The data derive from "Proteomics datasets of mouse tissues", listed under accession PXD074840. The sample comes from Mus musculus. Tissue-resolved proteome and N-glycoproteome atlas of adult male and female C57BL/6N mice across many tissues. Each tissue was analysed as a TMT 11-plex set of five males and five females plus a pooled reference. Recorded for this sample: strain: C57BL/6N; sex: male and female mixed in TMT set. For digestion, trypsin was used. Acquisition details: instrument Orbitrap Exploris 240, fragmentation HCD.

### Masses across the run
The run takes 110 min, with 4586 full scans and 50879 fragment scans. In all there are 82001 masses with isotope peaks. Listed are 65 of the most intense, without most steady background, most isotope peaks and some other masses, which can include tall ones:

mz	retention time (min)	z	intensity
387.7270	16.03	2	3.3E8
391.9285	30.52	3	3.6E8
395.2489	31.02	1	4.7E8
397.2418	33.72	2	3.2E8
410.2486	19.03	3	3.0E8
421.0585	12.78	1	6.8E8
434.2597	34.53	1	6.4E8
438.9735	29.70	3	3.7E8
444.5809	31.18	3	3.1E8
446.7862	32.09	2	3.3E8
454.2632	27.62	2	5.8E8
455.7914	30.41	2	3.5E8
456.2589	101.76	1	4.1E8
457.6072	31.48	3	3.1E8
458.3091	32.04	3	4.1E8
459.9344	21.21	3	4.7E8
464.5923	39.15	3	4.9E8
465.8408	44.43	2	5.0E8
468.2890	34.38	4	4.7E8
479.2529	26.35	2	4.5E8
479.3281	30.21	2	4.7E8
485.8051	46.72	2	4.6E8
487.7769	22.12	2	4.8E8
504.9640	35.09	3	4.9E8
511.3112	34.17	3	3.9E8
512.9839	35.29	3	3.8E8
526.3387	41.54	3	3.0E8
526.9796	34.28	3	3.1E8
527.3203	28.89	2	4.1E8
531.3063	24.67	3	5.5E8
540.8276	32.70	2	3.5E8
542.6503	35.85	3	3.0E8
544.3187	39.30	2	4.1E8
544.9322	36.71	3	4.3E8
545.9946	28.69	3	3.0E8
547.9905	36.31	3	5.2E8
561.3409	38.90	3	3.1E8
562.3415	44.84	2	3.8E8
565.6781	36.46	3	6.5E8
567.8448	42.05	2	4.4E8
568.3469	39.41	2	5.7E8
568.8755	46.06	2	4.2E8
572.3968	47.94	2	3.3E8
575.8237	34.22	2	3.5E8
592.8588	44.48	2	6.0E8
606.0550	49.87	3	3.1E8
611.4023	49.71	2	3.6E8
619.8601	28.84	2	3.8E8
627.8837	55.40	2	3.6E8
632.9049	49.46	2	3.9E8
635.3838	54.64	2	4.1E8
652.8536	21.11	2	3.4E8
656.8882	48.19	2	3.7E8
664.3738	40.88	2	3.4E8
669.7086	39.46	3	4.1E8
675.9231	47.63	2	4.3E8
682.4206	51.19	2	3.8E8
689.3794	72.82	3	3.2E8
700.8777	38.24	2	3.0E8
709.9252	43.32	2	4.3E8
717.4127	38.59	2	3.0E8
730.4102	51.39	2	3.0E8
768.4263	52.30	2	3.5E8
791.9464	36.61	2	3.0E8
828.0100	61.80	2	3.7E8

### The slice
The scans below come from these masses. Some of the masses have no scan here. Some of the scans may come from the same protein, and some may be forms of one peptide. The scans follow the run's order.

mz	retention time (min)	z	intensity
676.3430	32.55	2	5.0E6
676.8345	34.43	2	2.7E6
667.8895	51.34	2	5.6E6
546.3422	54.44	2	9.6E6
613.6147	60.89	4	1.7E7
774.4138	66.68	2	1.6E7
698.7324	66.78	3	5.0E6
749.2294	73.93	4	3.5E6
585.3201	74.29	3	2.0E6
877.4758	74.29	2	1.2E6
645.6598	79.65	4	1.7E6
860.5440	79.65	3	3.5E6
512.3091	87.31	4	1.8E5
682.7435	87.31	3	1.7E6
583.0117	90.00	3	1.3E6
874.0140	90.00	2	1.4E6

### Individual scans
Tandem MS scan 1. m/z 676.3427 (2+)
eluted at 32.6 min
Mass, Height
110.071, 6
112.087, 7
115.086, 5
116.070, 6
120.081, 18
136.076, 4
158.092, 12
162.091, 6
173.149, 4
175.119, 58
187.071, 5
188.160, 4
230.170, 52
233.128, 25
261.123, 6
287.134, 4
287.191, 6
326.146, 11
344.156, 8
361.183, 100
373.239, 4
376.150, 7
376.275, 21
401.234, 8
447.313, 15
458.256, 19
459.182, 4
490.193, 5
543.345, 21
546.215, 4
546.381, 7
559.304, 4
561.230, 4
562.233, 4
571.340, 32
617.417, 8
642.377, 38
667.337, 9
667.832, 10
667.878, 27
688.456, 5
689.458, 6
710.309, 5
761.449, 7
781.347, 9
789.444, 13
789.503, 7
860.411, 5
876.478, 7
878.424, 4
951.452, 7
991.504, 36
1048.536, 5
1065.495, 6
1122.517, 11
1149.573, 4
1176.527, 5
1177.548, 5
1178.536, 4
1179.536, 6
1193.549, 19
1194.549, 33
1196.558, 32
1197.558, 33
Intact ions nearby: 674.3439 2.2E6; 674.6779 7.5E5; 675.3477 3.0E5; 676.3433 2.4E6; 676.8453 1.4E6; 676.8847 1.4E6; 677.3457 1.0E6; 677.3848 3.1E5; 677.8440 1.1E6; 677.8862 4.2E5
Candidate: (+229.16)-GNGIAFSDGER
ID confidence: firm, 99%
Fragment ions:
| m/z | ion |
|---|---|
| 175.119 | y1 |
| 361.183 | y3 |
| 710.309 | y6 |
| 781.347 | y7 |
| 951.452 | y9 |
| 1065.495 | y10 |
| 287.191 | b1 |
| 401.234 | b2 |
| 458.256 | b3 |
| 571.340 | b4 |
| 642.377 | b5 |
| 789.444 | b6 |
| 876.478 | b7 |
| 991.504 | b8 |
| 158.092 | y1-NH3 |
| 287.134 | y2-NH3 |
| 344.156 | y3-NH3 |
| 459.182 | y4-NH3 |
| 546.215 | y5-NH3 |
| 373.239 | a2 |
| 543.345 | a4 |
| 761.449 | a6 |
| 667.337 | parent-H2O++ |
| 667.832 | parent-NH3++ |
| 187.071 | internal GE |
| 112.087 | Imm-R-NH3 |
| 120.081 | Imm-F |
| 230.170 | cleaved tag |

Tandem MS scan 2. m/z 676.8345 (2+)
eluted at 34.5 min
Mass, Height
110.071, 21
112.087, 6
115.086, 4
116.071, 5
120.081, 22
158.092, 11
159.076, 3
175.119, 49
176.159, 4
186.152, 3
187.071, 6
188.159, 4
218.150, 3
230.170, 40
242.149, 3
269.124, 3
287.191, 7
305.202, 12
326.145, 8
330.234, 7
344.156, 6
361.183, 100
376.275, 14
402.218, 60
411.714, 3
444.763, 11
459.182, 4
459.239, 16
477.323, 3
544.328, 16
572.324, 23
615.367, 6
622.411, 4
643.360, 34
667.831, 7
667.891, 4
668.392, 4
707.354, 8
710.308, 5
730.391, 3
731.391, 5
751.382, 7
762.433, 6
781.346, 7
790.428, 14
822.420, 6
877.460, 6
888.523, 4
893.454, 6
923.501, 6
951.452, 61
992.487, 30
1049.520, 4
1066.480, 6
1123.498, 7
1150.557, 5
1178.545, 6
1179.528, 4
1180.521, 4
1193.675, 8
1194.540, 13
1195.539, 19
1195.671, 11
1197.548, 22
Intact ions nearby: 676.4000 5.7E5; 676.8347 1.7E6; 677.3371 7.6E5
Relative to scan 1, the neutral mass is about 0.98 Da heavier. Shared peaks include that scan's b1, y1, y3, y6, y7 and y9. Shifted by that mass: that scan's b2 to 402.218, b3 to 459.239, b4 to 572.324, b5 to 643.360, b6 to 790.428.
Candidate: (+229.16)-GN(+0.98)GIAFSDGER
ID confidence: firm, 99%
Fragment ions:
| m/z | ion |
|---|---|
| 175.119 | y1 |
| 361.183 | y3 |
| 710.308 | y6 |
| 781.346 | y7 |
| 951.452 | y9 |
| 1066.480 | y10 |
| 287.191 | b1 |
| 402.218 | b2 |
| 459.239 | b3 |
| 572.324 | b4 |
| 643.360 | b5 |
| 790.428 | b6 |
| 877.460 | b7 |
| 992.487 | b8 |
| 1178.545 | b10 |
| 158.092 | y1-NH3 |
| 344.156 | y3-NH3 |
| 459.182 | y4-NH3 |
| 544.328 | a4 |
| 615.367 | a5 |
| 762.433 | a6 |
| 1150.557 | a10 |
| 667.831 | parent-H2O++ |
| 159.076 | internal GE-CO |
| 187.071 | internal GE |
| 242.149 | internal GIA |
| 112.087 | Imm-R-NH3 |
| 120.081 | Imm-F |
| 230.170 | cleaved tag |

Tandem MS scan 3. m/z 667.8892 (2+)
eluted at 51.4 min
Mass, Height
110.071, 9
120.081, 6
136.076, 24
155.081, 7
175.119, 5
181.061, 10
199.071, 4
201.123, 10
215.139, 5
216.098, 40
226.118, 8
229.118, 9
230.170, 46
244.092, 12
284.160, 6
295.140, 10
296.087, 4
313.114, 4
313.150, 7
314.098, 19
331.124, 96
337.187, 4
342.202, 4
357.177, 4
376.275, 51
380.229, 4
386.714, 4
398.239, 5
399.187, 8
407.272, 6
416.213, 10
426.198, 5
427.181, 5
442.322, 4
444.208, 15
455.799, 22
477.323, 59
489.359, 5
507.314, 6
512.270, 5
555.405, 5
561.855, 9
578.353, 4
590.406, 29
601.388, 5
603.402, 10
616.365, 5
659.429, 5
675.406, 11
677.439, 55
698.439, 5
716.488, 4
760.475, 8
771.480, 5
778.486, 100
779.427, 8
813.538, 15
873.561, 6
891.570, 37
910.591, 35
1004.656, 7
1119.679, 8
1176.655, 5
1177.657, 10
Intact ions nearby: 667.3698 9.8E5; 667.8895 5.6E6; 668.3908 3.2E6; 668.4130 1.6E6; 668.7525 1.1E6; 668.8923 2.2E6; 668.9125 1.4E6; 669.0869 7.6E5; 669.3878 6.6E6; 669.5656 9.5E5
Candidate: SQDLLTSLTK(+229.16)
ID confidence: firm, 99%
Fragment ions:
| m/z | ion |
|---|---|
| 376.275 | y1 |
| 477.323 | y2 |
| 590.406 | y3 |
| 677.439 | y4 |
| 778.486 | y5 |
| 891.570 | y6 |
| 1004.656 | y7 |
| 1119.679 | y8 |
| 216.098 | b2 |
| 331.124 | b3 |
| 444.208 | b4 |
| 659.429 | y4-H2O |
| 760.475 | y5-H2O |
| 873.561 | y6-H2O |
| 199.071 | b2-NH3 |
| 313.114 | b3-H2O |
| 314.098 | b3-NH3 |
| 426.198 | b4-H2O |
| 427.181 | b4-NH3 |
| 416.213 | a4 |
| 201.123 | internal SL |
| 215.139 | internal LT |
| 229.118 | internal DL |
| 244.092 | internal QD |
| 342.202 | internal DLL |
| 357.177 | internal QDL |
| 230.170 | cleaved tag |

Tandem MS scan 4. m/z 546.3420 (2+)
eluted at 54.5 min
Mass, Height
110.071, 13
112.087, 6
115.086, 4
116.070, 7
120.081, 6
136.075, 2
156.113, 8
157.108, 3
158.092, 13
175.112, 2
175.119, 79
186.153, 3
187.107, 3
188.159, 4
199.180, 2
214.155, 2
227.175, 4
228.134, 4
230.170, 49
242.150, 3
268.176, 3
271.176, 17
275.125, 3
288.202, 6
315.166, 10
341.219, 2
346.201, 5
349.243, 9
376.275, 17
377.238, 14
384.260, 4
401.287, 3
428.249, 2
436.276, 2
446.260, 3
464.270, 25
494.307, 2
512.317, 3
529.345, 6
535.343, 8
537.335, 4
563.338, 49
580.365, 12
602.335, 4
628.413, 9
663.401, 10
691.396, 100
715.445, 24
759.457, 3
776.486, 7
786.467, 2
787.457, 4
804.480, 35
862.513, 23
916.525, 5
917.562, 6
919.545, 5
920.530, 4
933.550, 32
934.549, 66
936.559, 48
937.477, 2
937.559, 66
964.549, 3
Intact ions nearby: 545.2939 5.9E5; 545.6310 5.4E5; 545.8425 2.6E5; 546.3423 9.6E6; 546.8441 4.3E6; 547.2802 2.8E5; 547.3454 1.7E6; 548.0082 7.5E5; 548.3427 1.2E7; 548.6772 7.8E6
Candidate: (+229.16)-FSVQILR
ID confidence: firm, 99%
Fragment ions:
| m/z | ion |
|---|---|
| 175.119 | y1 |
| 288.202 | y2 |
| 401.287 | y3 |
| 529.345 | y4 |
| 628.413 | y5 |
| 715.445 | y6 |
| 377.238 | b1 |
| 464.270 | b2 |
| 563.338 | b3 |
| 691.396 | b4 |
| 804.480 | b5 |
| 917.562 | b6 |
| 157.108 | y1-H2O |
| 158.092 | y1-NH3 |
| 271.176 | y2-NH3 |
| 384.260 | y3-NH3 |
| 512.317 | y4-NH3 |
| 446.260 | b2-H2O |
| 786.467 | b5-H2O |
| 787.457 | b5-NH3 |
| 349.243 | a1 |
| 436.276 | a2 |
| 535.343 | a3 |
| 663.401 | a4 |
| 776.486 | a5 |
| 537.335 | parent-H2O++ |
| 187.107 | internal SV |
| 199.180 | internal IL-CO |
| 214.155 | internal QI-CO |
| 227.175 | internal IL |
| 228.134 | internal VQ |
| 242.150 | internal QI |
| 315.166 | internal SVQ |
| 341.219 | internal VQI |
| 428.249 | internal SVQI |
| 112.087 | Imm-R-NH3 |
| 120.081 | Imm-F |
| 230.170 | cleaved tag |

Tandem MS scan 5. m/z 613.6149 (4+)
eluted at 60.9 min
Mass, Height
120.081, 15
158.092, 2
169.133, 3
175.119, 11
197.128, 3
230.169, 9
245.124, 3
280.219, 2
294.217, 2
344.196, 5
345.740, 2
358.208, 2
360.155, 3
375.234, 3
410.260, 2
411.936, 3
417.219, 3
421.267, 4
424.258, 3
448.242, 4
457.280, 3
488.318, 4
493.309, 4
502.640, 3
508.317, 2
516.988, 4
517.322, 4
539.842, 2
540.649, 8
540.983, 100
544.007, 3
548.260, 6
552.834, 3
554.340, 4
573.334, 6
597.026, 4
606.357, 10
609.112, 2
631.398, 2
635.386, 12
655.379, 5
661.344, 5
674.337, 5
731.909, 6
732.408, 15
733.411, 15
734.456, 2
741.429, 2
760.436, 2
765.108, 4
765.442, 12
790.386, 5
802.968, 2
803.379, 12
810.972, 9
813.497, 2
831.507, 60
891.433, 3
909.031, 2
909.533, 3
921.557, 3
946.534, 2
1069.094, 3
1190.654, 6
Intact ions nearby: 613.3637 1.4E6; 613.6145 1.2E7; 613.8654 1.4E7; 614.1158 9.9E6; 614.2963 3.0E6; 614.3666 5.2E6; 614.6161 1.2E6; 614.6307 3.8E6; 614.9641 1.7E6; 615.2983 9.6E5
Candidate: (+229.16)-K(+229.16)MEGK(+229.16)PFDPVFILSR
ID confidence: firm, 99%
Fragment ions:
| m/z | ion |
|---|---|
| 175.119 | y1 |
| 375.234 | y3 |
| 488.318 | y4 |
| 635.386 | y5 |
| 734.456 | y6 |
| 831.507 | y7 |
| 946.534 | y8 |
| 1190.654 | y10 |
| 802.968 | y12++ |
| 294.217 | b1++ |
| 424.258 | b3++ |
| 631.398 | b5++ |
| 421.267 | b5+++ |
| 502.640 | b7+++ |
| 810.972 | b8++ |
| 540.983 | b8+++ |
| 573.334 | b9+++ |
| 909.031 | b10++ |
| 606.357 | b10+++ |
| 655.379 | b11+++ |
| 158.092 | y1-NH3 |
| 245.124 | y2-NH3 |
| 358.208 | y3-NH3 |
| 813.497 | y7-H2O |
| 609.112 | parent-H2O++++ |
| 169.133 | internal PV-CO |
| 197.128 | internal PV |
| 344.196 | internal PVF |
| 360.155 | internal PFD |
| 457.280 | internal PVFI |
| 120.081 | Imm-F |
| 230.169 | cleaved tag |
| 909.533 | b10++ M+1 |
Apparently also in the isolation window: (+229.16)-MSPEEFTEIMNQR, charge 3, m/z 614.30; its peaks: y3 417.219, b2 448.242, y4 548.260, y5 661.344, b4 674.337, y6 790.386, b5 803.379, y7 891.433

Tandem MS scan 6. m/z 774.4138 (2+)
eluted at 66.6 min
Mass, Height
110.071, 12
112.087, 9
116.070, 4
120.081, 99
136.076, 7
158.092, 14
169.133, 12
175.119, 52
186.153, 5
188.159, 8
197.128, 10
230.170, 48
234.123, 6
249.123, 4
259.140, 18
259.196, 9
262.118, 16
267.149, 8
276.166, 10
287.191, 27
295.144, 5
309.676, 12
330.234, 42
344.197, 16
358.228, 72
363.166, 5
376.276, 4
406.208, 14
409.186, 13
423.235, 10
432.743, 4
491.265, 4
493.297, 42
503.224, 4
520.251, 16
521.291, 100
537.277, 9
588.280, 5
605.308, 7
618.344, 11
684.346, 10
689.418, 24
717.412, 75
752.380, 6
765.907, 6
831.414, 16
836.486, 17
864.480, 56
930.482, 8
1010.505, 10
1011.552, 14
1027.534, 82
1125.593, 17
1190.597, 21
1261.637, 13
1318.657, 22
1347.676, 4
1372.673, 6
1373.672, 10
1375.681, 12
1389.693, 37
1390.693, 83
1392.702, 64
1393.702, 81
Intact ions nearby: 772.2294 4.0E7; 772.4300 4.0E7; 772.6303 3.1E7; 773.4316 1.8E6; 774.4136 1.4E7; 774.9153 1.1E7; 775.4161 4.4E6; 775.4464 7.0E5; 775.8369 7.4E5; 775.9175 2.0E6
Candidate: (+229.16)-GAYPVFFNFTR
ID confidence: firm, 99%
Fragment ions:
| m/z | ion |
|---|---|
| 175.119 | y1 |
| 276.166 | y2 |
| 423.235 | y3 |
| 537.277 | y4 |
| 684.346 | y5 |
| 831.414 | y6 |
| 930.482 | y7 |
| 1027.534 | y8 |
| 1190.597 | y9 |
| 1261.637 | y10 |
| 287.191 | b1 |
| 358.228 | b2 |
| 521.291 | b3 |
| 618.344 | b4 |
| 717.412 | b5 |
| 864.480 | b6 |
| 1011.552 | b7 |
| 1125.593 | b8 |
| 158.092 | y1-NH3 |
| 259.140 | y2-NH3 |
| 406.208 | y3-NH3 |
| 520.251 | y4-NH3 |
| 1010.505 | y8-NH3 |
| 259.196 | a1 |
| 330.234 | a2 |
| 493.297 | a3 |
| 689.418 | a5 |
| 836.486 | a6 |
| 765.907 | parent-NH3++ |
| 169.133 | internal PV-CO |
| 197.128 | internal PV |
| 234.123 | internal FN-CO |
| 249.123 | internal FT |
| 262.118 | internal FN |
| 267.149 | internal FF-CO |
| 295.144 | internal FF |
| 344.197 | internal PVF |
| 363.166 | internal NFT |
| 409.186 | internal FFN |
| 491.265 | internal PVFF |
| 605.308 | internal PVFFN |
| 752.380 | internal PVFFNF |
| 112.087 | Imm-R-NH3 |
| 120.081 | Imm-F |
| 136.076 | Imm-Y |
| 230.170 | cleaved tag |

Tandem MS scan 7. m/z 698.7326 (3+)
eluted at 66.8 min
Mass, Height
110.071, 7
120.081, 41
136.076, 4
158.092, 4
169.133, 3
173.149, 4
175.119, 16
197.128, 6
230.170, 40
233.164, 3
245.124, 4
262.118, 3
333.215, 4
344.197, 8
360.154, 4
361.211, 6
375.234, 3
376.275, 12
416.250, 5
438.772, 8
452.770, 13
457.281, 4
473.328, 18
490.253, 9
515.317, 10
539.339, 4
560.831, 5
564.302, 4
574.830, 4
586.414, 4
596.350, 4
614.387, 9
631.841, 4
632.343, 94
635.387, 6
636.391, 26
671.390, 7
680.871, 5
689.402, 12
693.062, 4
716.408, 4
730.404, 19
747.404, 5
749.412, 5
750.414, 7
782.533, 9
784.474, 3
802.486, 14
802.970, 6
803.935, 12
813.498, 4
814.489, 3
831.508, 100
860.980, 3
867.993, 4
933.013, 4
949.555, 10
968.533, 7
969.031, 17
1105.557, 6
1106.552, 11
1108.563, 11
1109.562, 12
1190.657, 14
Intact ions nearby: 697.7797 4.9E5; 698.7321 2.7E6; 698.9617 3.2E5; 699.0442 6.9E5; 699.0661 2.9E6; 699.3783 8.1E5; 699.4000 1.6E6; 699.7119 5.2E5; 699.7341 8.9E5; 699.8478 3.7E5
Relative to scan 5, this peptide measures about 357.25 Da lighter. Shared peaks include scan 5's y1, y3, y5, y7, y10 and y12++. Moved by the same mass, divided by the ion's charge: scan 5's b5++ to 452.770 (b4++ here), b8++ to 632.343 (b7++ here), b10++ to 730.404 (b9++ here).
Candidate: (+229.16)-MEGK(+229.16)PFDPVFILSR
ID confidence: firm, 99%
Fragment ions:
| m/z | ion |
|---|---|
| 175.119 | y1 |
| 375.234 | y3 |
| 635.387 | y5 |
| 831.508 | y7 |
| 1190.657 | y10 |
| 802.970 | y12++ |
| 361.211 | b1 |
| 490.253 | b2 |
| 452.770 | b4++ |
| 574.830 | b6++ |
| 632.343 | b7++ |
| 680.871 | b8++ |
| 730.404 | b9++ |
| 803.935 | b10++ |
| 158.092 | y1-NH3 |
| 245.124 | y2-NH3 |
| 813.498 | y7-H2O |
| 814.489 | y7-NH3 |
| 333.215 | a1 |
| 693.062 | parent-NH3+++ |
| 169.133 | internal PV-CO |
| 197.128 | internal PV |
| 344.197 | internal PVF |
| 360.154 | internal PFD |
| 457.281 | internal PVFI |
| 120.081 | Imm-F |
| 230.170 | cleaved tag |

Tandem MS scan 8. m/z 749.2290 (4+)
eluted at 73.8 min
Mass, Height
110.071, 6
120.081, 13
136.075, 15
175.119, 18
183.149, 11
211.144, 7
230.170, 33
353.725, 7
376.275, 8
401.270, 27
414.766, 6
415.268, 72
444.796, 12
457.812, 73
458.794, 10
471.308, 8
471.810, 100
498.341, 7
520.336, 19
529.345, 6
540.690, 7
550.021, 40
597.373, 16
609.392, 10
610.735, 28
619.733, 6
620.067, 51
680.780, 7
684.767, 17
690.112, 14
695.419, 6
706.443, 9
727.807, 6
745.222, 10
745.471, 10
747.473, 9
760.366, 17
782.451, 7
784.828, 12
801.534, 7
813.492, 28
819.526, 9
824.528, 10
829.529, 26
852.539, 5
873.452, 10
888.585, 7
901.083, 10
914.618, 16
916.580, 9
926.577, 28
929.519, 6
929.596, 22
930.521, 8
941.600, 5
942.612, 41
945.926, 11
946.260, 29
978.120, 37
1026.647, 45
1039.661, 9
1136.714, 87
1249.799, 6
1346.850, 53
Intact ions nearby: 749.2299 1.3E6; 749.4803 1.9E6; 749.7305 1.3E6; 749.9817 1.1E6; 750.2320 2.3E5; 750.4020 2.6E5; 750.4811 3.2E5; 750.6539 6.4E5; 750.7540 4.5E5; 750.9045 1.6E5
Candidate: (+229.16)-GK(+229.16)GQLPPGPK(+229.16)PLPILGNLLQLR
ID confidence: firm, 99%
Fragment ions:
| m/z | ion |
|---|---|
| 175.119 | y1 |
| 529.345 | y4 |
| 813.492 | y7 |
| 926.577 | y8 |
| 1249.799 | y11 |
| 1346.850 | y12 |
| 901.083 | y14++ |
| 1026.647 | y17++ |
| 684.767 | y17+++ |
| 829.529 | b4 |
| 415.268 | b4++ |
| 942.612 | b5 |
| 471.810 | b5++ |
| 1039.661 | b6 |
| 520.336 | b6++ |
| 1136.714 | b7 |
| 597.373 | b8++ |
| 824.528 | b10++ |
| 550.021 | b10+++ |
| 929.596 | b12++ |
| 620.067 | b12+++ |
| 978.120 | b13++ |
| 690.112 | b14+++ |
| 727.807 | b15+++ |
| 784.828 | b17+++ |
| 801.534 | a4 |
| 914.618 | a5 |
| 183.149 | internal LP-CO |
| 211.144 | internal LP |
| 609.392 | internal PGPK(+229.16) |
| 706.443 | internal PPGPK(+229.16) |
| 819.526 | internal PGPK(+229.16)PL |
| 230.170 | cleaved tag |

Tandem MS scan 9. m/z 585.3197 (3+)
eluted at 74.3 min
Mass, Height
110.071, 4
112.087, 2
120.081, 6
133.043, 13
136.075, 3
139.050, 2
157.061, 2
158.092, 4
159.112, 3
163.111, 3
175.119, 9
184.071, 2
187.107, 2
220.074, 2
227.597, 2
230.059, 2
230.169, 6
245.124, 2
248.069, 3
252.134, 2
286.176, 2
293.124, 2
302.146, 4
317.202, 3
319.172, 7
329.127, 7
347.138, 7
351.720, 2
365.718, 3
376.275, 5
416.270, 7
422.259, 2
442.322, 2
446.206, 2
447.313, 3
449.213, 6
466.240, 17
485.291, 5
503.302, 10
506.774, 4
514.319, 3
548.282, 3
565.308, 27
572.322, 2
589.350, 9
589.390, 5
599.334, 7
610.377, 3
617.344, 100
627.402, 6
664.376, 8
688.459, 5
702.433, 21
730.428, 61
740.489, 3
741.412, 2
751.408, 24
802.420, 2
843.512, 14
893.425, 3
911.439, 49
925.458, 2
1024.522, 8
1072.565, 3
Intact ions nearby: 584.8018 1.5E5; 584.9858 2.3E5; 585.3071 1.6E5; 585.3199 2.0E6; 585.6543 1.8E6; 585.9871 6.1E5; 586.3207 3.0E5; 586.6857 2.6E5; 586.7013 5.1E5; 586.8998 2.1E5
Candidate: (+229.16)-SVSNIIC(+57.02)SVVFGSR
ID confidence: firm, 99%
Fragment ions:
| m/z | ion |
|---|---|
| 175.119 | y1 |
| 319.172 | y3 |
| 466.240 | y4 |
| 565.308 | y5 |
| 664.376 | y6 |
| 751.408 | y7 |
| 911.439 | y8 |
| 1024.522 | y9 |
| 317.202 | b1 |
| 416.270 | b2 |
| 503.302 | b3 |
| 617.344 | b4 |
| 730.428 | b5 |
| 843.512 | b6 |
| 158.092 | y1-NH3 |
| 245.124 | y2-NH3 |
| 302.146 | y3-NH3 |
| 449.213 | y4-NH3 |
| 548.282 | y5-NH3 |
| 893.425 | y8-H2O |
| 485.291 | b3-H2O |
| 599.334 | b4-H2O |
| 1072.565 | b8-H2O |
| 589.350 | a4 |
| 702.433 | a5 |
| 159.112 | internal VS-CO |
| 187.107 | internal VS |
| 220.074 | internal C(+57.02)S-CO |
| 230.059 | internal C(+57.02)S-H2O |
| 248.069 | internal C(+57.02)S |
| 286.176 | internal SVV |
| 329.127 | internal C(+57.02)SV-H2O |
| 347.138 | internal C(+57.02)SV |
| 446.206 | internal C(+57.02)SVV |
| 112.087 | Imm-R-NH3 |
| 120.081 | Imm-F |
| 133.043 | Imm-C(cam) |
| 230.169 | cleaved tag |

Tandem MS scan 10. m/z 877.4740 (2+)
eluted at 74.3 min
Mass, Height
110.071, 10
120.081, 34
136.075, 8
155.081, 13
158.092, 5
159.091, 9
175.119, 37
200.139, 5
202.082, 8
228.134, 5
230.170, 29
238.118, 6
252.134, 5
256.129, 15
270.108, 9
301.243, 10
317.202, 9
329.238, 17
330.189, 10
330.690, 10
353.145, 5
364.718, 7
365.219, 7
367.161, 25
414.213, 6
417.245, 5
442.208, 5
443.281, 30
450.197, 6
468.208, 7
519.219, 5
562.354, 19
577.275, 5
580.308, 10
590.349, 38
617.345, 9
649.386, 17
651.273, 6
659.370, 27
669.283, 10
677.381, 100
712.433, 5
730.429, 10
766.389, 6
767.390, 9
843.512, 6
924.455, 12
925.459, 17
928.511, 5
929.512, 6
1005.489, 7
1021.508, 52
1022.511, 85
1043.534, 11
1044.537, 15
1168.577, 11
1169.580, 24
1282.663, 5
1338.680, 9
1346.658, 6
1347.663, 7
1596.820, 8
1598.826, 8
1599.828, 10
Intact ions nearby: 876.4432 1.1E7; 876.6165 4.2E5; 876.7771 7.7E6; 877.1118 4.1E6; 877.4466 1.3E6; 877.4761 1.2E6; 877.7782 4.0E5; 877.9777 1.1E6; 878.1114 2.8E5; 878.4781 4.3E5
The same neutral mass as scan 9, at another charge and at about the same time. Shared peaks include scan 9's b1, b4, b5, b6 and y1.
Candidate: (+229.16)-SVSNIIC(+57.02)SVVFGSR
ID confidence: good, 90%
Fragment ions:
| m/z | ion |
|---|---|
| 175.119 | y1 |
| 1338.680 | y12 |
| 317.202 | b1 |
| 617.345 | b4 |
| 730.429 | b5 |
| 843.512 | b6 |
| 158.092 | y1-NH3 |
| 120.081 | Imm-F |
| 230.170 | cleaved tag |
Apparently also in the isolation window: (+229.16)-VNFSPPGDTSNLFPGTWYLER, charge 3, m/z 876.11; its peaks: y3 417.245, b2 443.281, y4 580.308, b3 590.349, b4 677.381, y5 766.389, y7 924.455, b7 928.511, y8 1021.508, b8 1043.534, y9 1168.577

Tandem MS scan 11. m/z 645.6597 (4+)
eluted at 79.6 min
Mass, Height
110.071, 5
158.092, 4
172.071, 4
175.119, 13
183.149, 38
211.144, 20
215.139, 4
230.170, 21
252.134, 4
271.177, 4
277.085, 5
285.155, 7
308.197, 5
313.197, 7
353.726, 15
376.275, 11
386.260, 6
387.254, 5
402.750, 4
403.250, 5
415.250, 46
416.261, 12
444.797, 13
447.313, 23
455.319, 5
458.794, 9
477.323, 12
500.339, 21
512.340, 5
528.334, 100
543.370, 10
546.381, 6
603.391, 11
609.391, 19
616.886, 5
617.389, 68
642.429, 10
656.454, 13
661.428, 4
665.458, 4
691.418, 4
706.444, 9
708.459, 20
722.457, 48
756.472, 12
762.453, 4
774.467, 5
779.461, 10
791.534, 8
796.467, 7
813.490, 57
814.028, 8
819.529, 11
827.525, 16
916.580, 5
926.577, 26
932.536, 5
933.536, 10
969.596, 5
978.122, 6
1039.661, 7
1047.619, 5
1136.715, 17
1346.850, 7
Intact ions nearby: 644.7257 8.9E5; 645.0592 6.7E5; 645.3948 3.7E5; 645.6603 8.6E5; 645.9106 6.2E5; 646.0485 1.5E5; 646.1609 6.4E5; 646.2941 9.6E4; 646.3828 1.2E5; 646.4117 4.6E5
Against scan 8, this peptide measures about 414.28 Da lighter. Recurring here: that scan's y1, y7, y8 and y12. Moved by the same mass, divided by the ion's charge: scan 8's b4 to 415.250 (b2 here), b5 to 528.334 (b3 here), b10++ to 617.389 (b8++ here), b12++ to 722.457 (b10++ here).
Candidate: (+229.16)-GQLPPGPK(+229.16)PLPILGNLLQLR
ID confidence: firm, 99%
Fragment ions:
| m/z | ion |
|---|---|
| 175.119 | y1 |
| 416.261 | y3 |
| 642.429 | y5 |
| 756.472 | y6 |
| 813.490 | y7 |
| 926.577 | y8 |
| 1039.661 | y9 |
| 1136.715 | y10 |
| 1346.850 | y12 |
| 978.122 | y16++ |
| 415.250 | b2 |
| 528.334 | b3 |
| 779.461 | b6 |
| 617.389 | b8++ |
| 722.457 | b10++ |
| 827.525 | b12++ |
| 969.596 | b15++ |
| 158.092 | y1-NH3 |
| 271.177 | y2-NH3 |
| 796.467 | y7-NH3 |
| 616.886 | y11-NH3++ |
| 387.254 | a2 |
| 500.339 | a3 |
| 172.071 | internal GN |
| 183.149 | internal LP-CO |
| 211.144 | internal LP |
| 252.134 | internal PPG |
| 285.155 | internal LGN |
| 308.197 | internal LPP |
| 455.319 | internal PK(+229.16) |
| 512.340 | internal GPK(+229.16) |
| 609.391 | internal PGPK(+229.16) |
| 665.458 | internal PK(+229.16)PL |
| 706.444 | internal PPGPK(+229.16) |
| 819.529 | internal PGPK(+229.16)PL |
| 230.170 | cleaved tag |
Apparently also in the isolation window: (+229.16)-TVLIM(+15.99)ELINNVAK(+229.16), charge 3, m/z 644.73; its peaks: y1 376.275, y2 447.313, b3 543.370, y3 546.381, b4 656.454, y5 774.467, b6 932.536

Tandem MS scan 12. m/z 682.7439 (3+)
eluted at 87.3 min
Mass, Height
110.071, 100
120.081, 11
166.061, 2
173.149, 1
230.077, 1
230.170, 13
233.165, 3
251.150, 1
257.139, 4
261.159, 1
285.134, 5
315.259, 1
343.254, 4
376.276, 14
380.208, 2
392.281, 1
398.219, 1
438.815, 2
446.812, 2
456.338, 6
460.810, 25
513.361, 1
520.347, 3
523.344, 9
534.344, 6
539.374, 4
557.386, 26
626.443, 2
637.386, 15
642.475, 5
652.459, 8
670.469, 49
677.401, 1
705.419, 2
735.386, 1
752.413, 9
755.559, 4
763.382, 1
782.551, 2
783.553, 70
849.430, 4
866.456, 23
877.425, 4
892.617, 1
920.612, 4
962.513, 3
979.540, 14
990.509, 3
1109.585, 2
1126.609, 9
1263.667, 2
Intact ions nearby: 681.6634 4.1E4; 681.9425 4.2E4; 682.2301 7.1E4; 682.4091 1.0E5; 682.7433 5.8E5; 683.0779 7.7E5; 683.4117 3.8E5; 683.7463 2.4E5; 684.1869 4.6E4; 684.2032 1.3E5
Candidate: (+229.16)-LLTIIHFINDNFK(+229.16)
ID confidence: firm, 99%
Fragment ions:
| m/z | ion |
|---|---|
| 376.276 | y1 |
| 523.344 | y2 |
| 637.386 | y3 |
| 752.413 | y4 |
| 866.456 | y5 |
| 979.540 | y6 |
| 1126.609 | y7 |
| 1263.667 | y8 |
| 343.254 | b1 |
| 456.338 | b2 |
| 557.386 | b3 |
| 670.469 | b4 |
| 783.553 | b5 |
| 920.612 | b6 |
| 460.810 | b6++ |
| 534.344 | b7++ |
| 705.419 | b10++ |
| 735.386 | y4-NH3 |
| 849.430 | y5-NH3 |
| 962.513 | y6-NH3 |
| 1109.585 | y7-NH3 |
| 539.374 | b3-H2O |
| 652.459 | b4-H2O |
| 315.259 | a1 |
| 642.475 | a4 |
| 755.559 | a5 |
| 892.617 | a6 |
| 230.077 | internal ND |
| 233.165 | internal FI-CO |
| 251.150 | internal IH |
| 257.139 | internal HF-CO |
| 261.159 | internal FI |
| 285.134 | internal HF |
| 398.219 | internal IHF |
| 110.071 | Imm-H |
| 120.081 | Imm-F |
| 230.170 | cleaved tag |

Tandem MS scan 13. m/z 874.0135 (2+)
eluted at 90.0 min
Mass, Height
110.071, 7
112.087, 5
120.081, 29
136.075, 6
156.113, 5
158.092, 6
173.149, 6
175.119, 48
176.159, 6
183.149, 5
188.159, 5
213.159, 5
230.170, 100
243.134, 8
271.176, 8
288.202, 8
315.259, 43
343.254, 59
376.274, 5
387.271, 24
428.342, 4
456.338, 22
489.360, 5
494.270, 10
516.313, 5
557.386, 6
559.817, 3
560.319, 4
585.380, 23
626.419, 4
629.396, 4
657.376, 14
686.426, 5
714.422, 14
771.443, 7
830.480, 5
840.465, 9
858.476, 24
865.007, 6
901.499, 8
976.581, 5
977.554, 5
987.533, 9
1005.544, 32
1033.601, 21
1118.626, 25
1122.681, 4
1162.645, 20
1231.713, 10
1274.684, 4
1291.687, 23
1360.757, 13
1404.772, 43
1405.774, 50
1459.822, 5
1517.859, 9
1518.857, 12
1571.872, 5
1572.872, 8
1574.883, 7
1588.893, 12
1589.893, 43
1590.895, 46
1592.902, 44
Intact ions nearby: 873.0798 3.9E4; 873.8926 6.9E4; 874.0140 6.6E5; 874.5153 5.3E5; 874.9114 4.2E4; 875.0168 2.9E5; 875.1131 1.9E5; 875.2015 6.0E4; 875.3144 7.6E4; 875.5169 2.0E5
Candidate: (+229.16)-ILEEGSFLLEVLR
ID confidence: firm, 99%
Fragment ions:
| m/z | ion |
|---|---|
| 175.119 | y1 |
| 288.202 | y2 |
| 387.271 | y3 |
| 516.313 | y4 |
| 629.396 | y5 |
| 976.581 | y8 |
| 1033.601 | y9 |
| 1162.645 | y10 |
| 1291.687 | y11 |
| 1404.772 | y12 |
| 343.254 | b1 |
| 456.338 | b2 |
| 585.380 | b3 |
| 714.422 | b4 |
| 771.443 | b5 |
| 858.476 | b6 |
| 1005.544 | b7 |
| 1118.626 | b8 |
| 1231.713 | b9 |
| 1360.757 | b10 |
| 1459.822 | b11 |
| 158.092 | y1-NH3 |
| 271.176 | y2-NH3 |
| 840.465 | b6-H2O |
| 987.533 | b7-H2O |
| 315.259 | a1 |
| 428.342 | a2 |
| 557.386 | a3 |
| 686.426 | a4 |
| 830.480 | a6 |
| 977.554 | a7 |
| 865.007 | parent-H2O++ |
| 213.159 | internal VL |
| 243.134 | internal LE |
| 112.087 | Imm-R-NH3 |
| 120.081 | Imm-F |
| 230.170 | cleaved tag |
| 1405.774 | y12 M+1 |

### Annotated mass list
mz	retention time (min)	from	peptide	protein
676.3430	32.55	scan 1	(+229.16)-GNGIAFSDGER	Cyp2f2
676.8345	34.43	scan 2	(+229.16)-GN(+0.98)GIAFSDGER	Cyp2f2
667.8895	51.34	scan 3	SQDLLTSLTK(+229.16)	Cyp2f2
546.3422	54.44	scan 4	(+229.16)-FSVQILR	Cyp2f2
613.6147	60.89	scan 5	(+229.16)-K(+229.16)MEGK(+229.16)PFDPVFILSR	Cyp2f2
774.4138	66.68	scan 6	(+229.16)-GAYPVFFNFTR	Cyp2f2
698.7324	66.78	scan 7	(+229.16)-MEGK(+229.16)PFDPVFILSR	Cyp2f2
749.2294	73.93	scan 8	(+229.16)-GK(+229.16)GQLPPGPK(+229.16)PLPILGNLLQLR	Cyp2f2
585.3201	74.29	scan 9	(+229.16)-SVSNIIC(+57.02)SVVFGSR	Cyp2f2
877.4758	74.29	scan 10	(+229.16)-SVSNIIC(+57.02)SVVFGSR	Cyp2f2
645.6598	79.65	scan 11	(+229.16)-GQLPPGPK(+229.16)PLPILGNLLQLR	Cyp2f2
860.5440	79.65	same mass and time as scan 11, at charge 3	(+229.16)-GQLPPGPK(+229.16)PLPILGNLLQLR	Cyp2f2
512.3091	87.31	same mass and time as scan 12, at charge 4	(+229.16)-LLTIIHFINDNFK(+229.16)	Cyp2f2
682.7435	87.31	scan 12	(+229.16)-LLTIIHFINDNFK(+229.16)	Cyp2f2
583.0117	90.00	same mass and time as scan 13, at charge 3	(+229.16)-ILEEGSFLLEVLR	Cyp2f2
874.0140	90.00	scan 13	(+229.16)-ILEEGSFLLEVLR	Cyp2f2

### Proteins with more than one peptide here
- Scans 1, 2, 3, 4, 5, 6, 7, 8, 9, 10, 11, 12 and 13: 11 peptides of Cytochrome P450 2F2 (Cyp2f2, P33267). These scans cover residues 26-57, 99-120, 127-133, 146-187 and 195-207 of its 491 residues.